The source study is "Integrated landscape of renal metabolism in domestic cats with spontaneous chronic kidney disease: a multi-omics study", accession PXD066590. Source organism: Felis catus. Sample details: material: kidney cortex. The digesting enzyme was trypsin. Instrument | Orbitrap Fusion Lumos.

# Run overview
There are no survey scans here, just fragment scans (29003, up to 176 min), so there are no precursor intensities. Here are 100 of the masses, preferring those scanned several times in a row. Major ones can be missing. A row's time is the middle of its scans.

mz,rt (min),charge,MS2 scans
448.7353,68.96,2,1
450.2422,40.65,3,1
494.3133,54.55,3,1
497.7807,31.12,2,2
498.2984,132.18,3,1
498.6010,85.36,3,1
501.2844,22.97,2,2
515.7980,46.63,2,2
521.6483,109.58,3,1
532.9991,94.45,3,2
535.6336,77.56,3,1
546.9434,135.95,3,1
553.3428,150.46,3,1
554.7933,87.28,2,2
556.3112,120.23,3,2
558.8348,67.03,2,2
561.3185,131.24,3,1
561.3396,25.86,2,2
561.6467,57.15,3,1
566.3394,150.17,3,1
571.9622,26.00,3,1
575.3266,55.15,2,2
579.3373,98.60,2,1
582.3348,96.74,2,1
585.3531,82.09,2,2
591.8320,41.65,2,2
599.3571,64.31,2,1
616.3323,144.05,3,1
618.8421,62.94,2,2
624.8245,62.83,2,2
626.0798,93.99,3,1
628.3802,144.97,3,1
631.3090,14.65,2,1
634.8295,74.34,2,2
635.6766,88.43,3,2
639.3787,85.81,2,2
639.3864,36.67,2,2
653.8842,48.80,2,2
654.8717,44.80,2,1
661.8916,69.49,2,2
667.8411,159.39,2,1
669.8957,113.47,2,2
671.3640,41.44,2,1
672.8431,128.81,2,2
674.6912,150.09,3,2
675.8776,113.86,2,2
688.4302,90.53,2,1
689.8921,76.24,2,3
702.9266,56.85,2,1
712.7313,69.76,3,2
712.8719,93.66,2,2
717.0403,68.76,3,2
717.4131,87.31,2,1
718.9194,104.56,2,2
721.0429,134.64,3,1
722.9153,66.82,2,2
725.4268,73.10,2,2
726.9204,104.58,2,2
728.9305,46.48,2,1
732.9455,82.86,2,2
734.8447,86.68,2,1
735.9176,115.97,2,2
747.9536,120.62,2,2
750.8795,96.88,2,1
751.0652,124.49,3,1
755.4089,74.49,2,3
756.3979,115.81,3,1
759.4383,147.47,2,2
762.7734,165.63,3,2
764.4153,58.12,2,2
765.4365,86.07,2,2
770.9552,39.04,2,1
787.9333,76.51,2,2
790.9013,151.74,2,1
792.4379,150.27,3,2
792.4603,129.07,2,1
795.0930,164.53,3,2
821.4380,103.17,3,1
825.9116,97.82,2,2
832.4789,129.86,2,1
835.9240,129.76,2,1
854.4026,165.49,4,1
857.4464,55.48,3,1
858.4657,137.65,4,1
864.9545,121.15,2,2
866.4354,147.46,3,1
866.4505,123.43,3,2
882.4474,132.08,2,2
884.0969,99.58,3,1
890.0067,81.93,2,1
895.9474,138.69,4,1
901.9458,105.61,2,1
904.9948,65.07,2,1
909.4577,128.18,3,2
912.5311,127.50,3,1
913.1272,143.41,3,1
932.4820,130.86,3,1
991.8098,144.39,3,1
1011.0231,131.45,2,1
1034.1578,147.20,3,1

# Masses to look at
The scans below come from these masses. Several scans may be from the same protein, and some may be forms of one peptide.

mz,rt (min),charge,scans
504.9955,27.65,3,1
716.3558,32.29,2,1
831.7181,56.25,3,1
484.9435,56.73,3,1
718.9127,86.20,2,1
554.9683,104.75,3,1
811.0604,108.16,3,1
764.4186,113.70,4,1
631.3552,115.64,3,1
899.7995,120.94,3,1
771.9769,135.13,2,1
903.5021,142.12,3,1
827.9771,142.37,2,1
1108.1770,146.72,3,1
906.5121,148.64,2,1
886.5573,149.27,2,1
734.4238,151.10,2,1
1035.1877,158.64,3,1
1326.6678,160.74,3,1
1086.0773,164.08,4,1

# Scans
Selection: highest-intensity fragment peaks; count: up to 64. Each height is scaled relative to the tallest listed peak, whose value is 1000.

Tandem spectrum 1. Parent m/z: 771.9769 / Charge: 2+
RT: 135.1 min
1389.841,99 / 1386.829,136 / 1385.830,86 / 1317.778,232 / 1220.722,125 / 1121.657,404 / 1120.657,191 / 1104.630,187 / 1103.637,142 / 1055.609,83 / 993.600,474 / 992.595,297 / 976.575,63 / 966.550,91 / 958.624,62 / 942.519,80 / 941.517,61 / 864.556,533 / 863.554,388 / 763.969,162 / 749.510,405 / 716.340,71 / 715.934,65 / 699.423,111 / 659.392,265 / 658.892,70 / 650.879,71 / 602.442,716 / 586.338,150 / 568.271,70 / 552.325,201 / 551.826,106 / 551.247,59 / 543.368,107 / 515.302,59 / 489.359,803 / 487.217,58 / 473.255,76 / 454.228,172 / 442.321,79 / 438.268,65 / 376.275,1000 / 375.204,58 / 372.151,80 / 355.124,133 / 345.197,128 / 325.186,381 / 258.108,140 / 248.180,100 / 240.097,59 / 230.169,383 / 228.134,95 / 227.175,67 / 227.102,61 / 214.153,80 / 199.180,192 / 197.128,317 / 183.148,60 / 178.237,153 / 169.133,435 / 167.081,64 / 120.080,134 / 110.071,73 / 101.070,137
Fragment assignments: 376.28 y1 +K(+229.16); 489.36 y2 +L; 602.44 y3 +L; 749.51 y4 +F; 863.55 y5 +N; 992.60 y6 +E; 1120.66 y7 +Q; 658.89 y9(2+) +PV; 227.18 b2 +LL; 1103.64 y7-NH3; 551.83 y7-H2O(2+); 199.18 a2; 325.19 int PVQ; 372.15 int QEN; 375.20 int NFL; 438.27 int LPVQ; 454.23 int PVQE; 568.27 int PVQEN; 101.07 immonium Q; 120.08 immonium F; 230.17 whole tag
Match: LLPVQENFLLK(+229.16) 99%

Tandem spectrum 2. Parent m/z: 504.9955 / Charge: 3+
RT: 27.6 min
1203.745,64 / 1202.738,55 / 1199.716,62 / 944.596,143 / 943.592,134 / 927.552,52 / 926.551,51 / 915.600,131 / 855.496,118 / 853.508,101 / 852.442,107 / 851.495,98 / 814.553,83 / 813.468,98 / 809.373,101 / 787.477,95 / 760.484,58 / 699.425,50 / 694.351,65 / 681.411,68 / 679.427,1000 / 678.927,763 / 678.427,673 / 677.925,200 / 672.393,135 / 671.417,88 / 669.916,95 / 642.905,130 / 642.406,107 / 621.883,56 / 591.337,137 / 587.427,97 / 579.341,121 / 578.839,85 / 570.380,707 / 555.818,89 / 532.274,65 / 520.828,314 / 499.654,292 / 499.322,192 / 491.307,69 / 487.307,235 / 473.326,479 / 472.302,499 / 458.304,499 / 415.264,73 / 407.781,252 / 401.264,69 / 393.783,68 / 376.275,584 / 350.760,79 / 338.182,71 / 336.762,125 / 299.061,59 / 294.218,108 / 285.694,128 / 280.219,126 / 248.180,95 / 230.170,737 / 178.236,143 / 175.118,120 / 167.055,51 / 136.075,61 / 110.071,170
Fragment assignments: 376.28 y1 +K(+229.16); 473.33 y2 +P; 570.38 y3 +P; 285.69 y3(2+); 699.43 y4 +E; 813.47 y5 +N; 926.55 y6 +I; 587.43 b1 +(+229.16)-K(+229.16); 294.22 b1(2+); 350.76 b2(2+) +I; 814.55 b3 +N; 407.78 b3(2+); 943.59 b4 +E; 472.30 b4(2+); 520.83 b5(2+) +P; 681.41 y4-H2O; 915.60 a4; 499.32 parent-NH3(3+); 230.17 whole tag; 499.65 parent-NH3(3+)+i; 927.55 y6+i; 944.60 b4+i
Match: (+229.16)-K(+229.16)INEPPK(+229.16) 99%

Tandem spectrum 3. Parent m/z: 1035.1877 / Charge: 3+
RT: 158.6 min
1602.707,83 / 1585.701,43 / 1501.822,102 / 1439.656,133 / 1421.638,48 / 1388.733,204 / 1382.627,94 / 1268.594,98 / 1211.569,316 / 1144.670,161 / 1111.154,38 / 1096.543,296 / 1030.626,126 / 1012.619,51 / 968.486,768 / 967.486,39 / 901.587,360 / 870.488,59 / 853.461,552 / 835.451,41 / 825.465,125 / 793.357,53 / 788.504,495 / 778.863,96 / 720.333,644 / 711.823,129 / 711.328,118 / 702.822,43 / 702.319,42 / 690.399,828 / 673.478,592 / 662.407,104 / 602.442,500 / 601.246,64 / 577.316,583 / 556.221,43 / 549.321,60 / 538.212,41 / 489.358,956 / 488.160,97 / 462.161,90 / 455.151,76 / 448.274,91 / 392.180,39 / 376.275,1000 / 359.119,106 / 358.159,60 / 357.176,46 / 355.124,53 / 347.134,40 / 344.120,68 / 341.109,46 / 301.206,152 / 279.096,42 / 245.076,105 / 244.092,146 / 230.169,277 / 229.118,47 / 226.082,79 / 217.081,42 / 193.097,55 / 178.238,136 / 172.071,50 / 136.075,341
Fragment assignments: 376.28 y1 +K(+229.16); 489.36 y2 +L; 602.44 y3 +L; 673.48 y4 +A; 788.50 y5 +D; 901.59 y6 +L; 1030.63 y7 +E; 1144.67 y8 +N; 1388.73 y10 +DE; 1501.82 y11 +I; 301.21 b1 +(+229.16)-A; 448.27 b2 +F; 577.32 b3 +E; 690.40 b4 +L; 853.46 b5 +Y; 968.49 b6 +D; 1096.54 b7 +Q; 1211.57 b8 +D; 1268.59 b9 +G; 1382.63 b10 +N; 1439.66 b11 +G; 1602.71 b12 +Y; 1012.62 y7-H2O; 835.45 b5-H2O; 1421.64 b11-H2O; 1585.70 b12-NH3; 549.32 a3; 662.41 a4; 825.47 a5; 172.07 int GN; 217.08 int DE-CO; 229.12 int ID; 244.09 int DQ; 245.08 int DE; 279.10 int YD; 344.12 int DGNG; 357.18 int NEL; 358.16 int IDE; 359.12 int DQD; 392.18 int LYD; 488.16 int DENE; 136.08 immonium Y; 230.17 whole tag
Match: (+229.16)-AFELYDQDGNGYIDENELDALLK(+229.16) 99%

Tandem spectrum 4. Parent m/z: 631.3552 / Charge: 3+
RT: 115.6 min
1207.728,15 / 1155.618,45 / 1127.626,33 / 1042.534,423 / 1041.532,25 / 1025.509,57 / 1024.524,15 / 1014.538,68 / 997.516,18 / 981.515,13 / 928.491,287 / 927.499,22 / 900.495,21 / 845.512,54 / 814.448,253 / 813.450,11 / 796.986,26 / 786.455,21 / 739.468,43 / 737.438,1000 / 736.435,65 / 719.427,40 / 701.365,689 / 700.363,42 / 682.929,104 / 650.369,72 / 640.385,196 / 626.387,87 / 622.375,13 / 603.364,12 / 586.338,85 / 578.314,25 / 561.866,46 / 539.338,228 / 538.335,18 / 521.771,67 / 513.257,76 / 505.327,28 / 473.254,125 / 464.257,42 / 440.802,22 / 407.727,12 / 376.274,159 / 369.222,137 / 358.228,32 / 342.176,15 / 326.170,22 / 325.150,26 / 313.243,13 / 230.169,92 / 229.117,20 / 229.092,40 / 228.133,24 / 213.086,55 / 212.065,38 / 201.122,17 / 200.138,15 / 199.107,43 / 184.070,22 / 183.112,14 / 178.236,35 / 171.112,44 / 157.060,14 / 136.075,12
Fragment assignments: 376.27 y1 +K(+229.16); 539.34 y2 +Y; 640.39 y3 +T; 737.44 y4 +P; 369.22 y4(2+); 358.23 b1 +(+229.16)-Q; 473.25 b2 +D; 586.34 b3 +L; 701.37 b4 +D; 814.45 b5 +I; 928.49 b6 +N; 1042.53 b7 +N; 1155.62 b8 +I; 622.38 y3-H2O; 719.43 y4-H2O; 1024.52 b7-H2O; 1025.51 b7-NH3; 786.46 a5; 900.50 a6; 1014.54 a7; 1127.63 a8; 171.11 int PT-CO; 199.11 int PT; 200.14 int IN-CO; 201.12 int DL-CO; 228.13 int IN; 229.09 int NN; 229.12 int DL; 342.18 int INN; 136.08 immonium Y; 230.17 whole tag
Match: (+229.16)-QDLDINNIPTYK(+229.16) 99%

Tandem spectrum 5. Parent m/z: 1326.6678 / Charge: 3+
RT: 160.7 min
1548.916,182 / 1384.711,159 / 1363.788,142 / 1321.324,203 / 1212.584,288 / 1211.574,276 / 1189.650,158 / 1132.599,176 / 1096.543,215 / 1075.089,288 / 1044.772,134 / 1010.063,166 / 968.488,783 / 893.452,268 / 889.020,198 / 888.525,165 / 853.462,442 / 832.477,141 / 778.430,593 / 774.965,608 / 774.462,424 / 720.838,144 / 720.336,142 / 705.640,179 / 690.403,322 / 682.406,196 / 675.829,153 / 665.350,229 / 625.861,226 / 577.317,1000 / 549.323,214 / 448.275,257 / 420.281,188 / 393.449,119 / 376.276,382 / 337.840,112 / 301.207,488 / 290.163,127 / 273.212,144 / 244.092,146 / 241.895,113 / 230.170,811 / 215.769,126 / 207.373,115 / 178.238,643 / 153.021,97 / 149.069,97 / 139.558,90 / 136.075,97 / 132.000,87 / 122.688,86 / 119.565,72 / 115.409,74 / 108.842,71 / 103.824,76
Relative to scan 3, this peptide measures about 874.44 Da heavier. Shared peaks include that scan's b2, b3, b4, b5, b6, b7, b8 and y1. Moved by the same mass: scan 3's y2 to 1363.79 (y7 here).
Fragment assignments: 376.28 y1 +K(+229.16); 665.35 y3 +C(+57.02)E; 778.43 y4 +L; 893.45 y5 +D; 625.86 y6(2+) +K(+229.16); 1363.79 y7 +L; 682.41 y7(2+); 774.46 y9(2+) +AL; 888.53 y11(2+) +LD; 1010.06 y13(2+) +NE; 301.21 b1 +(+229.16)-A; 448.28 b2 +F; 577.32 b3 +E; 690.40 b4 +L; 853.46 b5 +Y; 968.49 b6 +D; 1096.54 b7 +Q; 1211.57 b8 +D; 273.21 a1; 420.28 a2; 549.32 a3; 244.09 int DQ; 136.08 immonium Y; 230.17 whole tag; 774.97 y9(2+)+i; 889.02 y11(2+)+i; 1212.58 b8+i
Match: (+229.16)-AFELYDQDGNGYIDENELDALLK(+229.16)DLC(+57.02)EK(+229.16) 99%

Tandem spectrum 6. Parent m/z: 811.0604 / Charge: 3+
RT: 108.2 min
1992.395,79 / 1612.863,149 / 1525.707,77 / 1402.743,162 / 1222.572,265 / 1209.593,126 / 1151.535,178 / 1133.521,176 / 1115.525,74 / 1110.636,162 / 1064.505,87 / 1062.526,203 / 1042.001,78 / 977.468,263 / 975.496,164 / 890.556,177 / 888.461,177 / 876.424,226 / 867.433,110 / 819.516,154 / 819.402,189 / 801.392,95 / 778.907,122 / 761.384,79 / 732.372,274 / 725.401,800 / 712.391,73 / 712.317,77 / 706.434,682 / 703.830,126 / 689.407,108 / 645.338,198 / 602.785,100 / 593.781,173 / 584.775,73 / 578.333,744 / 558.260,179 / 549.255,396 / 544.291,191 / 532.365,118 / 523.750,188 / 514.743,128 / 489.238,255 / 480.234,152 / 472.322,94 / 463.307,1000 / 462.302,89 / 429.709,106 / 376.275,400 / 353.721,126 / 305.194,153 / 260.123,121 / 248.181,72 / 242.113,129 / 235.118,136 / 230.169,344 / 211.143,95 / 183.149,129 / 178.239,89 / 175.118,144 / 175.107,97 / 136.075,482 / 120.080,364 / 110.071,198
Fragment assignments: 376.28 y1 +K(+229.16); 463.31 y2 +S; 578.33 y3 +N(+0.98); 725.40 y4 +F; 888.46 y5 +Y; 975.50 y6 +S; 1062.53 y7 +S; 1209.59 y8 +F; 544.29 b3 +(+229.16)-GEQ; 645.34 b4 +T; 732.37 b5 +S; 819.40 b6 +S; 876.42 b7 +G; 977.47 b8 +T; 1064.51 b9 +S; 1151.54 b10 +S; 1222.57 b11 +A; 801.39 b6-H2O; 1133.52 b10-H2O; 120.08 immonium F; 136.08 immonium Y; 230.17 whole tag
Match: (+229.16)-GEQTSSGTSSAFSSYFN(+0.98)SK(+229.16) 99%

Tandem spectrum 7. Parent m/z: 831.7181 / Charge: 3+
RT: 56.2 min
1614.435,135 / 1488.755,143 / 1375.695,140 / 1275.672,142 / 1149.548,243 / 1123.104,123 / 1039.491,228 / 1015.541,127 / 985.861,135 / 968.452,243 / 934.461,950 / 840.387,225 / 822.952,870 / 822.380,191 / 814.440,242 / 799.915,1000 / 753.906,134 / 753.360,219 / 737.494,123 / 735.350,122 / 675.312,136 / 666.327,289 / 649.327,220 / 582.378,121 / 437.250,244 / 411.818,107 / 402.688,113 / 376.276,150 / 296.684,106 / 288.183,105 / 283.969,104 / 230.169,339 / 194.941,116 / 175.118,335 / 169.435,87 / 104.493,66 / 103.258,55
Fragment assignments: 175.12 y1 +R; 437.25 y3 +VY; 649.33 y5 +PD; 934.46 y8 +PTS; 1149.55 y10 +SQ; 666.33 b4; 753.36 b5 +S; 840.39 b6 +S; 968.45 b7 +Q; 1039.49 b8 +A; 675.31 y12-H2O(2+); 735.35 b5-H2O; 822.38 b6-H2O; 230.17 whole tag
Match: (+229.16)-DSFSSSQASM(+15.99)ASQPTSPDVYR 99%

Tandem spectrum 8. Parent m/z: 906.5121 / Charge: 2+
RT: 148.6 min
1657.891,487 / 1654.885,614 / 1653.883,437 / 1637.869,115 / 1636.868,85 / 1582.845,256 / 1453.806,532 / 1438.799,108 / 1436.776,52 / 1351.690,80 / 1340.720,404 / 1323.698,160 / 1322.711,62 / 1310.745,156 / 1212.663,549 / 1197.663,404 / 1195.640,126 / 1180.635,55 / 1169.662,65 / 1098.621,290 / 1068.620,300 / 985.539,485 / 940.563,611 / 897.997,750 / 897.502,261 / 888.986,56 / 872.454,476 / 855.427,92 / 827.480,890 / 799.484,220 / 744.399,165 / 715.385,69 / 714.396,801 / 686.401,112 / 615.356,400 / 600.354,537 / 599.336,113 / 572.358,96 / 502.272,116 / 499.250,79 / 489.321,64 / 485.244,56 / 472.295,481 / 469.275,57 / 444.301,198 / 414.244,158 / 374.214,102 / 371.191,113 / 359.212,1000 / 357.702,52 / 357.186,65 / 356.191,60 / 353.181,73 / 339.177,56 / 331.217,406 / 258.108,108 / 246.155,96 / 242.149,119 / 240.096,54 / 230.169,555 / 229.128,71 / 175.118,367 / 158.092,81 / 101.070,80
Fragment assignments: 175.12 y1 +R; 246.16 y2 +A; 374.21 y3 +Q; 502.27 y4 +Q; 615.36 y5 +L; 744.40 y6 +E; 872.45 y7 +Q; 985.54 y8 +I; 1098.62 y9 +L; 1212.66 y10 +N; 1340.72 y11 +Q; 1453.81 y12 +L; 359.21 b1 +(+229.16)-E; 472.30 b2 +L; 600.35 b3 +Q; 714.40 b4 +N; 827.48 b5 +L; 940.56 b6 +I; 1068.62 b7 +Q; 1197.66 b8 +E; 1310.75 b9 +L; 1438.80 b10 +Q; 158.09 y1-NH3; 229.13 y2-NH3; 357.19 y3-NH3; 485.24 y4-NH3; 855.43 y7-NH3; 1195.64 y10-NH3; 1322.71 y11-H2O; 1323.70 y11-NH3; 1436.78 y12-NH3; 1180.64 b8-NH3; 331.22 a1; 444.30 a2; 572.36 a3; 686.40 a4; 799.48 a5; 1169.66 a8; 897.50 parent-H2O(2+); 898.00 parent-NH3(2+); 240.10 int QE-H2O; 242.15 int LQ; 258.11 int QE; 353.18 int IQE-H2O; 356.19 int LQN; 371.19 int IQE; 469.28 int LQNL; 499.25 int QELQ; 101.07 immonium Q; 230.17 whole tag
Match: (+229.16)-ELQNLIQELQQAR 99%

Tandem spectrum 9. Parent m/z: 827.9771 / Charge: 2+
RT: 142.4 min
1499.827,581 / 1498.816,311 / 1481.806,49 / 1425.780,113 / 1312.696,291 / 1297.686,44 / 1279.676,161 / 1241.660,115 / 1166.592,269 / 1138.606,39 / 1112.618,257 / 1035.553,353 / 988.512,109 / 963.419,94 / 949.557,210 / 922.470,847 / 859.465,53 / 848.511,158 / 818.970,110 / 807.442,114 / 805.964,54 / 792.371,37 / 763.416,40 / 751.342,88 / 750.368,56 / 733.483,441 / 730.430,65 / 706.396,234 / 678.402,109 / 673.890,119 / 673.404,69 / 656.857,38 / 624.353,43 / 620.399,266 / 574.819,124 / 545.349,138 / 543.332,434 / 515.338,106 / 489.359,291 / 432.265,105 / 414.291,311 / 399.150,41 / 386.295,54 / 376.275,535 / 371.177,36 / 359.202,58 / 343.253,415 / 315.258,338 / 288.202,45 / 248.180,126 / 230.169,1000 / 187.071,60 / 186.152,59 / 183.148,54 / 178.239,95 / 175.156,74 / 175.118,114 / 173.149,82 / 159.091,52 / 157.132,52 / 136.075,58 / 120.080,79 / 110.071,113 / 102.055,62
Fragment assignments: 376.28 y1 +K(+229.16); 489.36 y2 +L; 620.40 y3 +M; 733.48 y4 +L; 848.51 y5 +D; 949.56 y6 +T; 1112.62 y7 +Y; 1241.66 y8 +E; 1312.70 y9 +A; 656.86 y9(2+); 343.25 b1 +(+229.16)-L; 414.29 b2 +A; 543.33 b3 +E; 706.40 b4 +Y; 807.44 b5 +T; 922.47 b6 +D; 1035.55 b7 +L; 1166.59 b8 +M; 1279.68 b9 +L; 315.26 a1; 386.30 a2; 515.34 a3; 678.40 a4; 1138.61 a8; 818.97 parent-H2O(2+); 102.06 immonium E; 136.08 immonium Y; 230.17 whole tag
Match: (+229.16)-LAEYTDLMLK(+229.16) 99%

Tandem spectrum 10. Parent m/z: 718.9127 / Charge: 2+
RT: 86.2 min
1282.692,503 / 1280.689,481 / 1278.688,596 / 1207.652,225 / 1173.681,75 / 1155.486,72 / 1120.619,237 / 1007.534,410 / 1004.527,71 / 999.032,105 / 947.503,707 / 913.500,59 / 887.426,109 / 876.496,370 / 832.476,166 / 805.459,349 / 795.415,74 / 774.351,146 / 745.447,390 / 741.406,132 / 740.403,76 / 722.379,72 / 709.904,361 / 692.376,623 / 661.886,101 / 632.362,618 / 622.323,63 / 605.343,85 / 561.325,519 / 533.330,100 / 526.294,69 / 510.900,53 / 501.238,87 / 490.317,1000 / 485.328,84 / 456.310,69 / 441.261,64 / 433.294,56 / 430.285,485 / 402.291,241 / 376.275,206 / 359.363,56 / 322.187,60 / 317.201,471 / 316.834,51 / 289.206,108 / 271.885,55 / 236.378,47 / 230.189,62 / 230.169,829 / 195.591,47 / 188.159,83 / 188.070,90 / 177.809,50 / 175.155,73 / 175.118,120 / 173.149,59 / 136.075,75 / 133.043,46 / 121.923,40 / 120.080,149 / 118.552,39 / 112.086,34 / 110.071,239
Fragment assignments: 376.28 y1 +K(+229.16); 433.29 y2 +G; 490.32 y3 +G; 605.34 y4 +D; 692.38 y5 +S; 805.46 y6 +L; 876.50 y7 +A; 1007.53 y8 +M; 1120.62 y9 +I; 317.20 b1 +(+229.16)-S; 430.29 b2 +I; 561.33 b3 +M; 632.36 b4 +A; 745.45 b5 +L; 832.48 b6 +S; 947.50 b7 +D; 1004.53 b8 +G; 289.21 a1; 402.29 a2; 533.33 a3; 709.90 parent-H2O(2+); 230.17 whole tag
Match: (+229.16)-SIMALSDGGK(+229.16) 99%

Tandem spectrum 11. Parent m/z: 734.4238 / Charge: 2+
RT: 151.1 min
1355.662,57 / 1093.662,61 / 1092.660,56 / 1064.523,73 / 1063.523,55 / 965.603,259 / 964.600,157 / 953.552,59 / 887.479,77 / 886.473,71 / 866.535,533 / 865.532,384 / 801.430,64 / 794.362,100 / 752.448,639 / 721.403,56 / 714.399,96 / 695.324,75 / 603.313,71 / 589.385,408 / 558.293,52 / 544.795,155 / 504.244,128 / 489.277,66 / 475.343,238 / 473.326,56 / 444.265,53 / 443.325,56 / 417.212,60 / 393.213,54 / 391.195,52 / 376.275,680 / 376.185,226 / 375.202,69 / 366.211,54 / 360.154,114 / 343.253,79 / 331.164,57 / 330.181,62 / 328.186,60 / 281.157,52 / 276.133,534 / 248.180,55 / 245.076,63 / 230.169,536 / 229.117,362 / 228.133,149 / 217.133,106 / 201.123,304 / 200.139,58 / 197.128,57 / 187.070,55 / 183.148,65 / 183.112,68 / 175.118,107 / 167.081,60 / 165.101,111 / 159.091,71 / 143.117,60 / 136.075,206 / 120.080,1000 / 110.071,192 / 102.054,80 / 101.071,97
Fragment assignments: 376.28 y1 +K(+229.16); 475.34 y2 +V; 589.39 y3 +N; 752.45 y4 +Y; 865.53 y5 +I; 964.60 y6 +V; 1092.66 y7 +Q; 229.12 b2 +DL; 376.19 b3 +F; 504.24 b4 +Q; 603.31 b5 +V; 201.12 a2; 200.14 int QV-CO; 228.13 int QV; 276.13 int FQ; 375.20 int FQV; 391.20 int IYN; 101.07 immonium Q; 120.08 immonium F; 136.08 immonium Y; 230.17 whole tag; 1093.66 y7+i
Match: DLFQVIYNVK(+229.16) 99%

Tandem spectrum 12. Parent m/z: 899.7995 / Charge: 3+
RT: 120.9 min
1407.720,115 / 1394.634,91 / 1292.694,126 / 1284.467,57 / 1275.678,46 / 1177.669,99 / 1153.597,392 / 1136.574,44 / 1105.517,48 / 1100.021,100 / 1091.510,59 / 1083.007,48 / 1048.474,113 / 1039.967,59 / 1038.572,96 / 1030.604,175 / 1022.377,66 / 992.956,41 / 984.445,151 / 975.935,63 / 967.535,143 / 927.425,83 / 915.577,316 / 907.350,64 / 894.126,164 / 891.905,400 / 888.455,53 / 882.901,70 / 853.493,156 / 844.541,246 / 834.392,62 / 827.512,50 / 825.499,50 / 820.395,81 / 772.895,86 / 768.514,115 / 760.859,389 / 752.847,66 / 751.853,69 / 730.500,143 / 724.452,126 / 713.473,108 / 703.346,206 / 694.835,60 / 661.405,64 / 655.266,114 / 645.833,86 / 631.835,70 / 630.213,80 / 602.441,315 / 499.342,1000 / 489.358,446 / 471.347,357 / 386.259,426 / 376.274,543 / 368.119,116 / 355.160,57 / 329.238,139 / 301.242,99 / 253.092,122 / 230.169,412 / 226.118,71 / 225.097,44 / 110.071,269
Fragment assignments: 376.27 y1 +K(+229.16); 489.36 y2 +L; 602.44 y3 +L; 730.50 y4 +Q; 844.54 y5 +N; 915.58 y6 +A; 1030.60 y7 +D; 1177.67 y8 +F; 1292.69 y9 +D; 1407.72 y10 +D; 772.90 y11(2+) +H; 1100.02 y17(2+); 329.24 b1 +(+229.16)-V; 386.26 b2 +G; 499.34 b3 +I; 724.45 b5 +PQ; 853.49 b6 +E; 967.54 b7 +N; 1038.57 b8 +A; 1153.60 b9 +D; 645.83 b10(2+) +H; 703.35 b11(2+) +D; 760.86 b12(2+) +D; 834.39 b13(2+) +F; 891.91 b14(2+) +D; 927.43 b15(2+) +A; 984.45 b16(2+) +N; 1048.47 b17(2+) +Q; 713.47 y4-NH3; 827.51 y5-NH3; 1275.68 y9-NH3; 1091.51 y17-NH3(2+); 1136.57 b9-NH3; 694.84 b11-NH3(2+); 751.85 b12-H2O(2+); 882.90 b14-H2O(2+); 975.94 b16-NH3(2+); 1039.97 b17-NH3(2+); 301.24 a1; 471.35 a3; 825.50 a6; 894.13 parent-NH3(3+); 225.10 int DH-CO; 226.12 int PQ; 253.09 int DH; 355.16 int PQE; 368.12 int DHD; 655.27 int PQENAD; 110.07 immonium H; 230.17 whole tag
Match: (+229.16)-VGIPQENADHDDFDANQLLK(+229.16) 99%

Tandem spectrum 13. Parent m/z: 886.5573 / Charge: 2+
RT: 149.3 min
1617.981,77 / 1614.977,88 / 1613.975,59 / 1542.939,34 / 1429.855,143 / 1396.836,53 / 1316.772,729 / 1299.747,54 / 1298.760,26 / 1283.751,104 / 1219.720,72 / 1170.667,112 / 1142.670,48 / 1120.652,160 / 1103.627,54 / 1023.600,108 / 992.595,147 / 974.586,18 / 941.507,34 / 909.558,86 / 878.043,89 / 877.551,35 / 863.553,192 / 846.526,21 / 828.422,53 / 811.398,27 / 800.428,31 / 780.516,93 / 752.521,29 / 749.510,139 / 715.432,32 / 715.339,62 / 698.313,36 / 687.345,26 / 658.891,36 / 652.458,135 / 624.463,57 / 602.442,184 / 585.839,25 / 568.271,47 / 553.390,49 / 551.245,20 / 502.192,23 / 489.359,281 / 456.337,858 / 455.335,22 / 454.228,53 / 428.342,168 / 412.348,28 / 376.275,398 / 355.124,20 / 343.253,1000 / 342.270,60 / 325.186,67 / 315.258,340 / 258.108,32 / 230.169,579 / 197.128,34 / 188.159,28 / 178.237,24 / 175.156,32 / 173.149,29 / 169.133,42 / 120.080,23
Against scan 1, this peptide measures about 229.16 Da heavier. Recurring here: scan 1's y1, y2, y3, y4, y5, y6, y7 and y9(2+). Shifted by that mass: that scan's b2 to 456.34.
Fragment assignments: 376.28 y1 +K(+229.16); 489.36 y2 +L; 602.44 y3 +L; 749.51 y4 +F; 863.55 y5 +N; 992.60 y6 +E; 1120.65 y7 +Q; 1219.72 y8 +V; 1316.77 y9 +P; 658.89 y9(2+); 1429.86 y10 +L; 715.43 y10(2+); 343.25 b1 +(+229.16)-L; 456.34 b2 +L; 553.39 b3 +P; 652.46 b4 +V; 780.52 b5 +Q; 909.56 b6 +E; 1023.60 b7 +N; 1170.67 b8 +F; 1283.75 b9 +L; 1396.84 b10 +L; 846.53 y5-NH3; 974.59 y6-H2O; 1103.63 y7-NH3; 1298.76 y9-H2O; 1299.75 y9-NH3; 315.26 a1; 428.34 a2; 624.46 a4; 752.52 a5; 1142.67 a8; 877.55 parent-H2O(2+); 878.04 parent-NH3(2+); 169.13 int PV-CO; 197.13 int PV; 258.11 int QE; 325.19 int PVQ; 454.23 int PVQE; 568.27 int PVQEN; 715.34 int PVQENF; 120.08 immonium F; 230.17 whole tag
Match: (+229.16)-LLPVQENFLLK(+229.16) 99%

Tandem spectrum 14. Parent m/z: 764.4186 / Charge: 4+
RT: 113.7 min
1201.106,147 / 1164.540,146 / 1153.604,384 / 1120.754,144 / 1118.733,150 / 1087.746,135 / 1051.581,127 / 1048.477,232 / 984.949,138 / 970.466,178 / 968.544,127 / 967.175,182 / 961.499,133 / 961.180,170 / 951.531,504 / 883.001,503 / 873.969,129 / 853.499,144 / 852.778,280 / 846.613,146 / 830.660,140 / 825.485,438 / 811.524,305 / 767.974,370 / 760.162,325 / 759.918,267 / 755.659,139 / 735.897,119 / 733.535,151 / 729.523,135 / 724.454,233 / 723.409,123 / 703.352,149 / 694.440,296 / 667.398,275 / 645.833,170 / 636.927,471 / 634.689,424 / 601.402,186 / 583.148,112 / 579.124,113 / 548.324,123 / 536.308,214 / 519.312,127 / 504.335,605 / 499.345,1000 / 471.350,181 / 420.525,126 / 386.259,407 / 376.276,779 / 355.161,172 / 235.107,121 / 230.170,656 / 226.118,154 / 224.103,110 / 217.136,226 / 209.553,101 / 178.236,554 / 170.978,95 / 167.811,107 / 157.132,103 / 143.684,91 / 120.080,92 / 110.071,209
Against scan 12, this peptide measures about 357.27 Da heavier. The peaks in common include scan 12's b3, b5, b6, b9, b10(2+), b11(2+), b17(2+) and y1. Shifted by that mass, divided by the ion's charge: that scan's y2 to 846.61 (y3 here), y4 to 1087.75 (y5 here), y11(2+) to 951.53 (y12(2+) here).
Fragment assignments: 376.28 y1 +K(+229.16); 733.54 y2 +K(+229.16); 846.61 y3 +L; 1087.75 y5 +QL; 601.40 y6(2+) +N; 636.93 y7(2+) +A; 694.44 y8(2+) +D; 767.97 y9(2+) +F; 825.49 y10(2+) +D; 883.00 y11(2+) +D; 951.53 y12(2+) +H; 634.69 y12(3+); 852.78 y18(3+); 386.26 b2 +(+229.16)-VG; 499.35 b3 +I; 724.45 b5 +PQ; 853.50 b6 +E; 1153.60 b9 +NAD; 645.83 b10(2+) +H; 703.35 b11(2+) +D; 1048.48 b17(2+); 471.35 a3; 759.92 parent-H2O(4+); 760.16 parent-NH3(4+); 226.12 int PQ; 355.16 int PQE; 110.07 immonium H; 120.08 immonium F; 230.17 whole tag
Match: (+229.16)-VGIPQENADHDDFDANQLLK(+229.16)K(+229.16) 99%

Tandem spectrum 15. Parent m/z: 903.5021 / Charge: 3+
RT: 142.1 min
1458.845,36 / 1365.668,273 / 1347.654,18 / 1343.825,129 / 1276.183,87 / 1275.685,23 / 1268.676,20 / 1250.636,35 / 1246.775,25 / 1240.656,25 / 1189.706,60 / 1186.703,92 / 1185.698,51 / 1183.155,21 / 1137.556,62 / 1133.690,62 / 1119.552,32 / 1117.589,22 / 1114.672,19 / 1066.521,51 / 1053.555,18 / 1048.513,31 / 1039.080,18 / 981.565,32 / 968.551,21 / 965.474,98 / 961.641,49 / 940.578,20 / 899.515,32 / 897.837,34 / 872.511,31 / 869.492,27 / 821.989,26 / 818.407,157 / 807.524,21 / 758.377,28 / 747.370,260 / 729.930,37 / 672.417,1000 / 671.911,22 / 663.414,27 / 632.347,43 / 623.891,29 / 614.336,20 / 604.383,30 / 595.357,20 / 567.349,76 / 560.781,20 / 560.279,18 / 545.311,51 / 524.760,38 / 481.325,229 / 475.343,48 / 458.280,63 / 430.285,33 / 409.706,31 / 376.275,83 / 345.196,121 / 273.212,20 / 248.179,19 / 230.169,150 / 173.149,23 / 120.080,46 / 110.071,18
Fragment assignments: 376.28 y1 +K(+229.16); 475.34 y2 +V; 604.38 y3 +E; 961.64 y4 +K(+229.16); 481.33 y4(2+); 1133.69 y6 +GD; 567.35 y6(2+); 1246.78 y7 +L; 623.89 y7(2+); 1343.83 y8 +P; 672.42 y8(2+); 1458.85 y9 +D; 729.93 y9(2+); 821.99 y11(2+) +AL; 872.51 y12(2+) +T; 981.57 y14(2+) +AF; 1039.08 y15(2+) +D; 345.20 b1 +(+229.16)-D; 458.28 b2 +I; 545.31 b3 +S; 632.35 b4 +S; 747.37 b5 +D; 818.41 b6 +A; 965.47 b7 +F; 1066.52 b8 +T; 1137.56 b9 +A; 1250.64 b10 +L; 1365.67 b11 +D; 1117.59 b17(2+); 663.41 y8-H2O(2+); 614.34 b4-H2O; 1048.51 b8-H2O; 1119.55 b9-H2O; 1347.65 b11-H2O; 430.29 a2; 869.49 int PLGDK(+229.16)E; 120.08 immonium F; 230.17 whole tag
Match: (+229.16)-DISSDAFTALDPLGDK(+229.16)EVK(+229.16) 99%

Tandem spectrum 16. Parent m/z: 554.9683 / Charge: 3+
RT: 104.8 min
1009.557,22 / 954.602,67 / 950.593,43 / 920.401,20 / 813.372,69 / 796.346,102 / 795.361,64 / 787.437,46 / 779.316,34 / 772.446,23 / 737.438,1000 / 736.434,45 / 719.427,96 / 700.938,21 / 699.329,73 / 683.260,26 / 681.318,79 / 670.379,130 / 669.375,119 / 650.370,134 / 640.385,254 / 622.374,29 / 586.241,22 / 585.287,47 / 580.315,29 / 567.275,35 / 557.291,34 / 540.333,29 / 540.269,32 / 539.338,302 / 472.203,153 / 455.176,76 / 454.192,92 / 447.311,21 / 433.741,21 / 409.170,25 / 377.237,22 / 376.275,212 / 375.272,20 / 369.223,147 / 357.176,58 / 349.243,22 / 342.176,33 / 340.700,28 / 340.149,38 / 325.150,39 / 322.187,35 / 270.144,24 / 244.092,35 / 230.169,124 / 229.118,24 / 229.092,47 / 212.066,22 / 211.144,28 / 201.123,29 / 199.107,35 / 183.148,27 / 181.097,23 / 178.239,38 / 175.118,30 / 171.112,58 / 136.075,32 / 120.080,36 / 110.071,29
Compared with scan 4, the neutral mass is about 229.16 Da lighter. The peaks in common include scan 4's y1, y2, y3, y4 and y4(2+). Moved by the same mass: scan 4's b2 to 244.09, b3 to 357.18, b4 to 472.20, b5 to 585.29, b6 to 699.33.
Fragment assignments: 376.28 y1 +K(+229.16); 539.34 y2 +Y; 640.39 y3 +T; 737.44 y4 +P; 369.22 y4(2+); 244.09 b2 +QD; 357.18 b3 +L; 472.20 b4 +D; 585.29 b5 +I; 699.33 b6 +N; 813.37 b7 +N; 622.37 y3-H2O; 719.43 y4-H2O; 340.15 b3-NH3; 454.19 b4-H2O; 455.18 b4-NH3; 567.28 b5-H2O; 681.32 b6-H2O; 795.36 b7-H2O; 796.35 b7-NH3; 557.29 a5; 171.11 int PT-CO; 181.10 int PT-H2O; 183.15 int IP-CO; 199.11 int PT; 201.12 int DL-CO; 211.14 int IP; 229.09 int NN; 229.12 int DL; 342.18 int INN; 136.08 immonium Y; 230.17 whole tag
Match: QDLDINNIPTYK(+229.16) 99%

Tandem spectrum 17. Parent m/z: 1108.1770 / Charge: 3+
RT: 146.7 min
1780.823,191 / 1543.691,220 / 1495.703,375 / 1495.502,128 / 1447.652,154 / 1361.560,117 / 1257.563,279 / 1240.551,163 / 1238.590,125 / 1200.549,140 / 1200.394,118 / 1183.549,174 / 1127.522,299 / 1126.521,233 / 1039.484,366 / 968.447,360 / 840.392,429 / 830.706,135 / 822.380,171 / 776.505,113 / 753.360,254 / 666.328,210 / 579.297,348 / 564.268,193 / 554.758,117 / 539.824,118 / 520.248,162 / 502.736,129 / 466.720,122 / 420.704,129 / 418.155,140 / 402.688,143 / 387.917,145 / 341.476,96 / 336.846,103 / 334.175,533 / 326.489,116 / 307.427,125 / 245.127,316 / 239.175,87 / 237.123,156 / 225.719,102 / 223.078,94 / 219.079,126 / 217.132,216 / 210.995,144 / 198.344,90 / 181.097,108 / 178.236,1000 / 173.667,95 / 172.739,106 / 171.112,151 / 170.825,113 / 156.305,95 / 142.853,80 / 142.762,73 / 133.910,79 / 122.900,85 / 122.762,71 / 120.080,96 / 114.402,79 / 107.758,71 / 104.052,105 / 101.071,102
Relative to scan 7, the neutral mass is about 829.38 Da heavier. Shared peaks include that scan's b4, b5, b6, b7 and b8.
Fragment assignments: 237.12 y2 +FA; 334.18 y3 +P; 1183.55 y10; 579.30 b3 +(+229.16)-DSF; 666.33 b4 +S; 753.36 b5 +S; 840.39 b6 +S; 968.45 b7 +Q; 1039.48 b8 +A; 1126.52 b9 +S; 1257.56 b10 +M; 1543.69 b13 +ASQ; 822.38 b6-H2O; 101.07 immonium Q; 104.05 immonium M; 120.08 immonium F; 1127.52 b9+i
Match: (+229.16)-DSFSSSQASMASQPTSPDVYRDPFGNPFA 90%

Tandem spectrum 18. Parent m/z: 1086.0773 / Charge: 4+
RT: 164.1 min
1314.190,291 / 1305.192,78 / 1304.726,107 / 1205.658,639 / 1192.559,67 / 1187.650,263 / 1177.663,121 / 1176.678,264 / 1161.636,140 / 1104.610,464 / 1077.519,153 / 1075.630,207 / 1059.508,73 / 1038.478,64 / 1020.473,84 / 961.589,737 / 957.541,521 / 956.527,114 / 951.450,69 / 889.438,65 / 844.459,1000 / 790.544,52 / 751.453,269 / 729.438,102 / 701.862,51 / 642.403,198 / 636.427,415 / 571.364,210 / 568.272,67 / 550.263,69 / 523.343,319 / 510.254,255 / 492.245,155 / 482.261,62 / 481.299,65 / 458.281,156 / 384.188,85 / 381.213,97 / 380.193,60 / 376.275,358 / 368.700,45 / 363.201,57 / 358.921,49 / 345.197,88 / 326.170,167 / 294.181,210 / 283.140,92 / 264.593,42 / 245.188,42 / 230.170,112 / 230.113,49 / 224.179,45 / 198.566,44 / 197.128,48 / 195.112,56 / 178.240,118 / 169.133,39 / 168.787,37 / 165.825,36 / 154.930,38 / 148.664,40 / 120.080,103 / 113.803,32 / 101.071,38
Fragment assignments: 376.28 y1 +K(+229.16); 523.34 y2 +F; 636.43 y3 +L; 751.45 y4 +D; 961.59 y6 +PL; 481.30 y6(2+); 1075.63 y7 +N; 1176.68 y8 +T; 1304.73 y9 +Q; 1314.19 y23(2+); 345.20 b1 +(+229.16)-D; 458.28 b2 +L; 571.36 b3 +L; 642.40 b4 +A; 729.44 b5 +S; 844.46 b6 +D; 957.54 b7 +I; 1104.61 b8 +F; 1205.66 b9 +T; 1305.19 y23-H2O(2+); 1187.65 b9-H2O; 1177.66 a9; 169.13 int PV-CO; 195.11 int PP; 197.13 int PV; 230.11 int QT; 283.14 int PGQ; 294.18 int PPV; 326.17 int PLD; 380.19 int PPGQ; 381.21 int PPVS; 384.19 int PGQT; 510.25 int PPVSE; 568.27 int PPGQTS; 101.07 immonium Q; 120.08 immonium F; 230.17 whole tag
Match: (+229.16)-DLLASDIFTPPVSEPPGQTSPTGQSATLQTNPLDLFK(+229.16) 99%

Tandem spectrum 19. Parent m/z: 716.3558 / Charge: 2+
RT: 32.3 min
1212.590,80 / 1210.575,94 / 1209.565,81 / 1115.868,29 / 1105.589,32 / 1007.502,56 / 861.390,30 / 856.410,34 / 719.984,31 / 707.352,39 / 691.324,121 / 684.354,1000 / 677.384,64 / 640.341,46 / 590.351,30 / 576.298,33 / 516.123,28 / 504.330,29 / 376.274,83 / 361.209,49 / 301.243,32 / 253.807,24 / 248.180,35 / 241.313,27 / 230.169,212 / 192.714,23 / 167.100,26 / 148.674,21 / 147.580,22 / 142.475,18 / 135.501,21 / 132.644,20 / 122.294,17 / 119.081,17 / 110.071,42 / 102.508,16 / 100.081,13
Fragment assignments: 376.27 y1 +K(+229.16); 856.41 y5; 361.21 b1 +(+229.16)-M; 576.30 b3 +SQ; 691.32 b4 +D; 590.35 y3-CH4SO; 677.38 y4-CH4SO; 1007.50 y7-CH4SO; 861.39 b6-CH4SO; 684.35 parent-CH4SO(2+); 707.35 parent-H2O(2+); 230.17 whole tag
Match: (+229.16)-MSQDSM(+15.99)MK(+229.16) 50%; or (+229.16)-MSQDSMM(+15.99)K(+229.16) 40%
The fragments leave the site open.

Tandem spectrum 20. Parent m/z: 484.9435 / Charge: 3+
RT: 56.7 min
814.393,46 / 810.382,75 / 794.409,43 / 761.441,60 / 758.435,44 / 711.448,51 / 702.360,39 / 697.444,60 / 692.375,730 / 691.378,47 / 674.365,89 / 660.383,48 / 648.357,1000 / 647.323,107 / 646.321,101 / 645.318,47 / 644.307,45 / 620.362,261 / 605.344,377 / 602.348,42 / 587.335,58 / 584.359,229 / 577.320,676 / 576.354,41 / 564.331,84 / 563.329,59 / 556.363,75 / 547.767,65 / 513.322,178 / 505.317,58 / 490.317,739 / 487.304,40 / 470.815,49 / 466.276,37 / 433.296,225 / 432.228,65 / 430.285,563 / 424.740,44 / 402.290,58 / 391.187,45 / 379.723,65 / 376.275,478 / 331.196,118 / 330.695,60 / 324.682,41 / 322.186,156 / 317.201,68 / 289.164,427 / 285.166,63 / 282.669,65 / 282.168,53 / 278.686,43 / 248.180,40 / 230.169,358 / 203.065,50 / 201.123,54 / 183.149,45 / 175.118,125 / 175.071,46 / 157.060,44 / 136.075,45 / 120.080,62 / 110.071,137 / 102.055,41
Against scan 10, this peptide measures about 16.00 Da heavier. The peaks in common include scan 10's b1, b2, y1, y2, y3, y4 and y5. Shifted by that mass: scan 10's b3 to 577.32, b4 to 648.36, b5 to 761.44.
Fragment assignments: 376.28 y1 +K(+229.16); 433.30 y2 +G; 490.32 y3 +G; 605.34 y4 +D; 692.38 y5 +S; 317.20 b1 +(+229.16)-S; 430.29 b2 +I; 577.32 b3 +M(+15.99); 648.36 b4 +A; 761.44 b5 +L; 587.34 y4-H2O; 674.37 y5-H2O; 513.32 b3-CH4SO; 584.36 b4-CH4SO; 697.44 b5-CH4SO; 402.29 a2; 620.36 a4; 175.07 int SD-CO; 201.12 int LS; 203.07 int SD; 230.17 whole tag
Match: (+229.16)-SIM(+15.99)ALSDGGK(+229.16) 99%

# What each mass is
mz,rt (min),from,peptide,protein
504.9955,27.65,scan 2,(+229.16)-K(+229.16)INEPPK(+229.16),DAB2
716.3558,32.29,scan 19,(+229.16)-MSQDSM(+15.99)MK(+229.16) (site uncertain),DAB2
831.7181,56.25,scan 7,(+229.16)-DSFSSSQASM(+15.99)ASQPTSPDVYR,DAB2
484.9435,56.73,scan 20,(+229.16)-SIM(+15.99)ALSDGGK(+229.16),CALB1
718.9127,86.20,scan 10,(+229.16)-SIMALSDGGK(+229.16),CALB1
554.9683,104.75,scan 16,QDLDINNIPTYK(+229.16),CALB1
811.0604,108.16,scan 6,(+229.16)-GEQTSSGTSSAFSSYFN(+0.98)SK(+229.16),DAB2
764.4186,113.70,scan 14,(+229.16)-VGIPQENADHDDFDANQLLK(+229.16)K(+229.16),DAB2
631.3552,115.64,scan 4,(+229.16)-QDLDINNIPTYK(+229.16),CALB1
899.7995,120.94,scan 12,(+229.16)-VGIPQENADHDDFDANQLLK(+229.16),DAB2
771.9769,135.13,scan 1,LLPVQENFLLK(+229.16),CALB1
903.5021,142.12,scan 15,(+229.16)-DISSDAFTALDPLGDK(+229.16)EVK(+229.16),DAB2
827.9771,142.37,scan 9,(+229.16)-LAEYTDLMLK(+229.16),CALB1
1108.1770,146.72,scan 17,(+229.16)-DSFSSSQASMASQPTSPDVYRDPFGNPFA,DAB2
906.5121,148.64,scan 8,(+229.16)-ELQNLIQELQQAR,CALB1
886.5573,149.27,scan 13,(+229.16)-LLPVQENFLLK(+229.16),CALB1
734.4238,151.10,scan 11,DLFQVIYNVK(+229.16),DAB2
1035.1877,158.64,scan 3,(+229.16)-AFELYDQDGNGYIDENELDALLK(+229.16),CALB1
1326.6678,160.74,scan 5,(+229.16)-AFELYDQDGNGYIDENELDALLK(+229.16)DLC(+57.02)EK(+229.16),CALB1
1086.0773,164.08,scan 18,(+229.16)-DLLASDIFTPPVSEPPGQTSPTGQSATLQTNPLDLFK(+229.16),DAB2

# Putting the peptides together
- Scans 1, 3, 4, 5, 8, 9, 10, 13, 16 and 20: 7 peptides of Calbindin (CALB1, A0ABI7YN78). These scans cover residues 35-47, 143-152, 170-180, 194-221, 224-235 and 237-246 of its 261 residues.
- Scans 2, 6, 7, 11, 12, 14, 15, 17, 18 and 19: 10 peptides of PID domain-containing protein (DAB2, A0ABI8A4X8). These scans cover residues 68-75, 164-173, 452-488, 631-649, 671-716 and 741-769 of its 769 residues.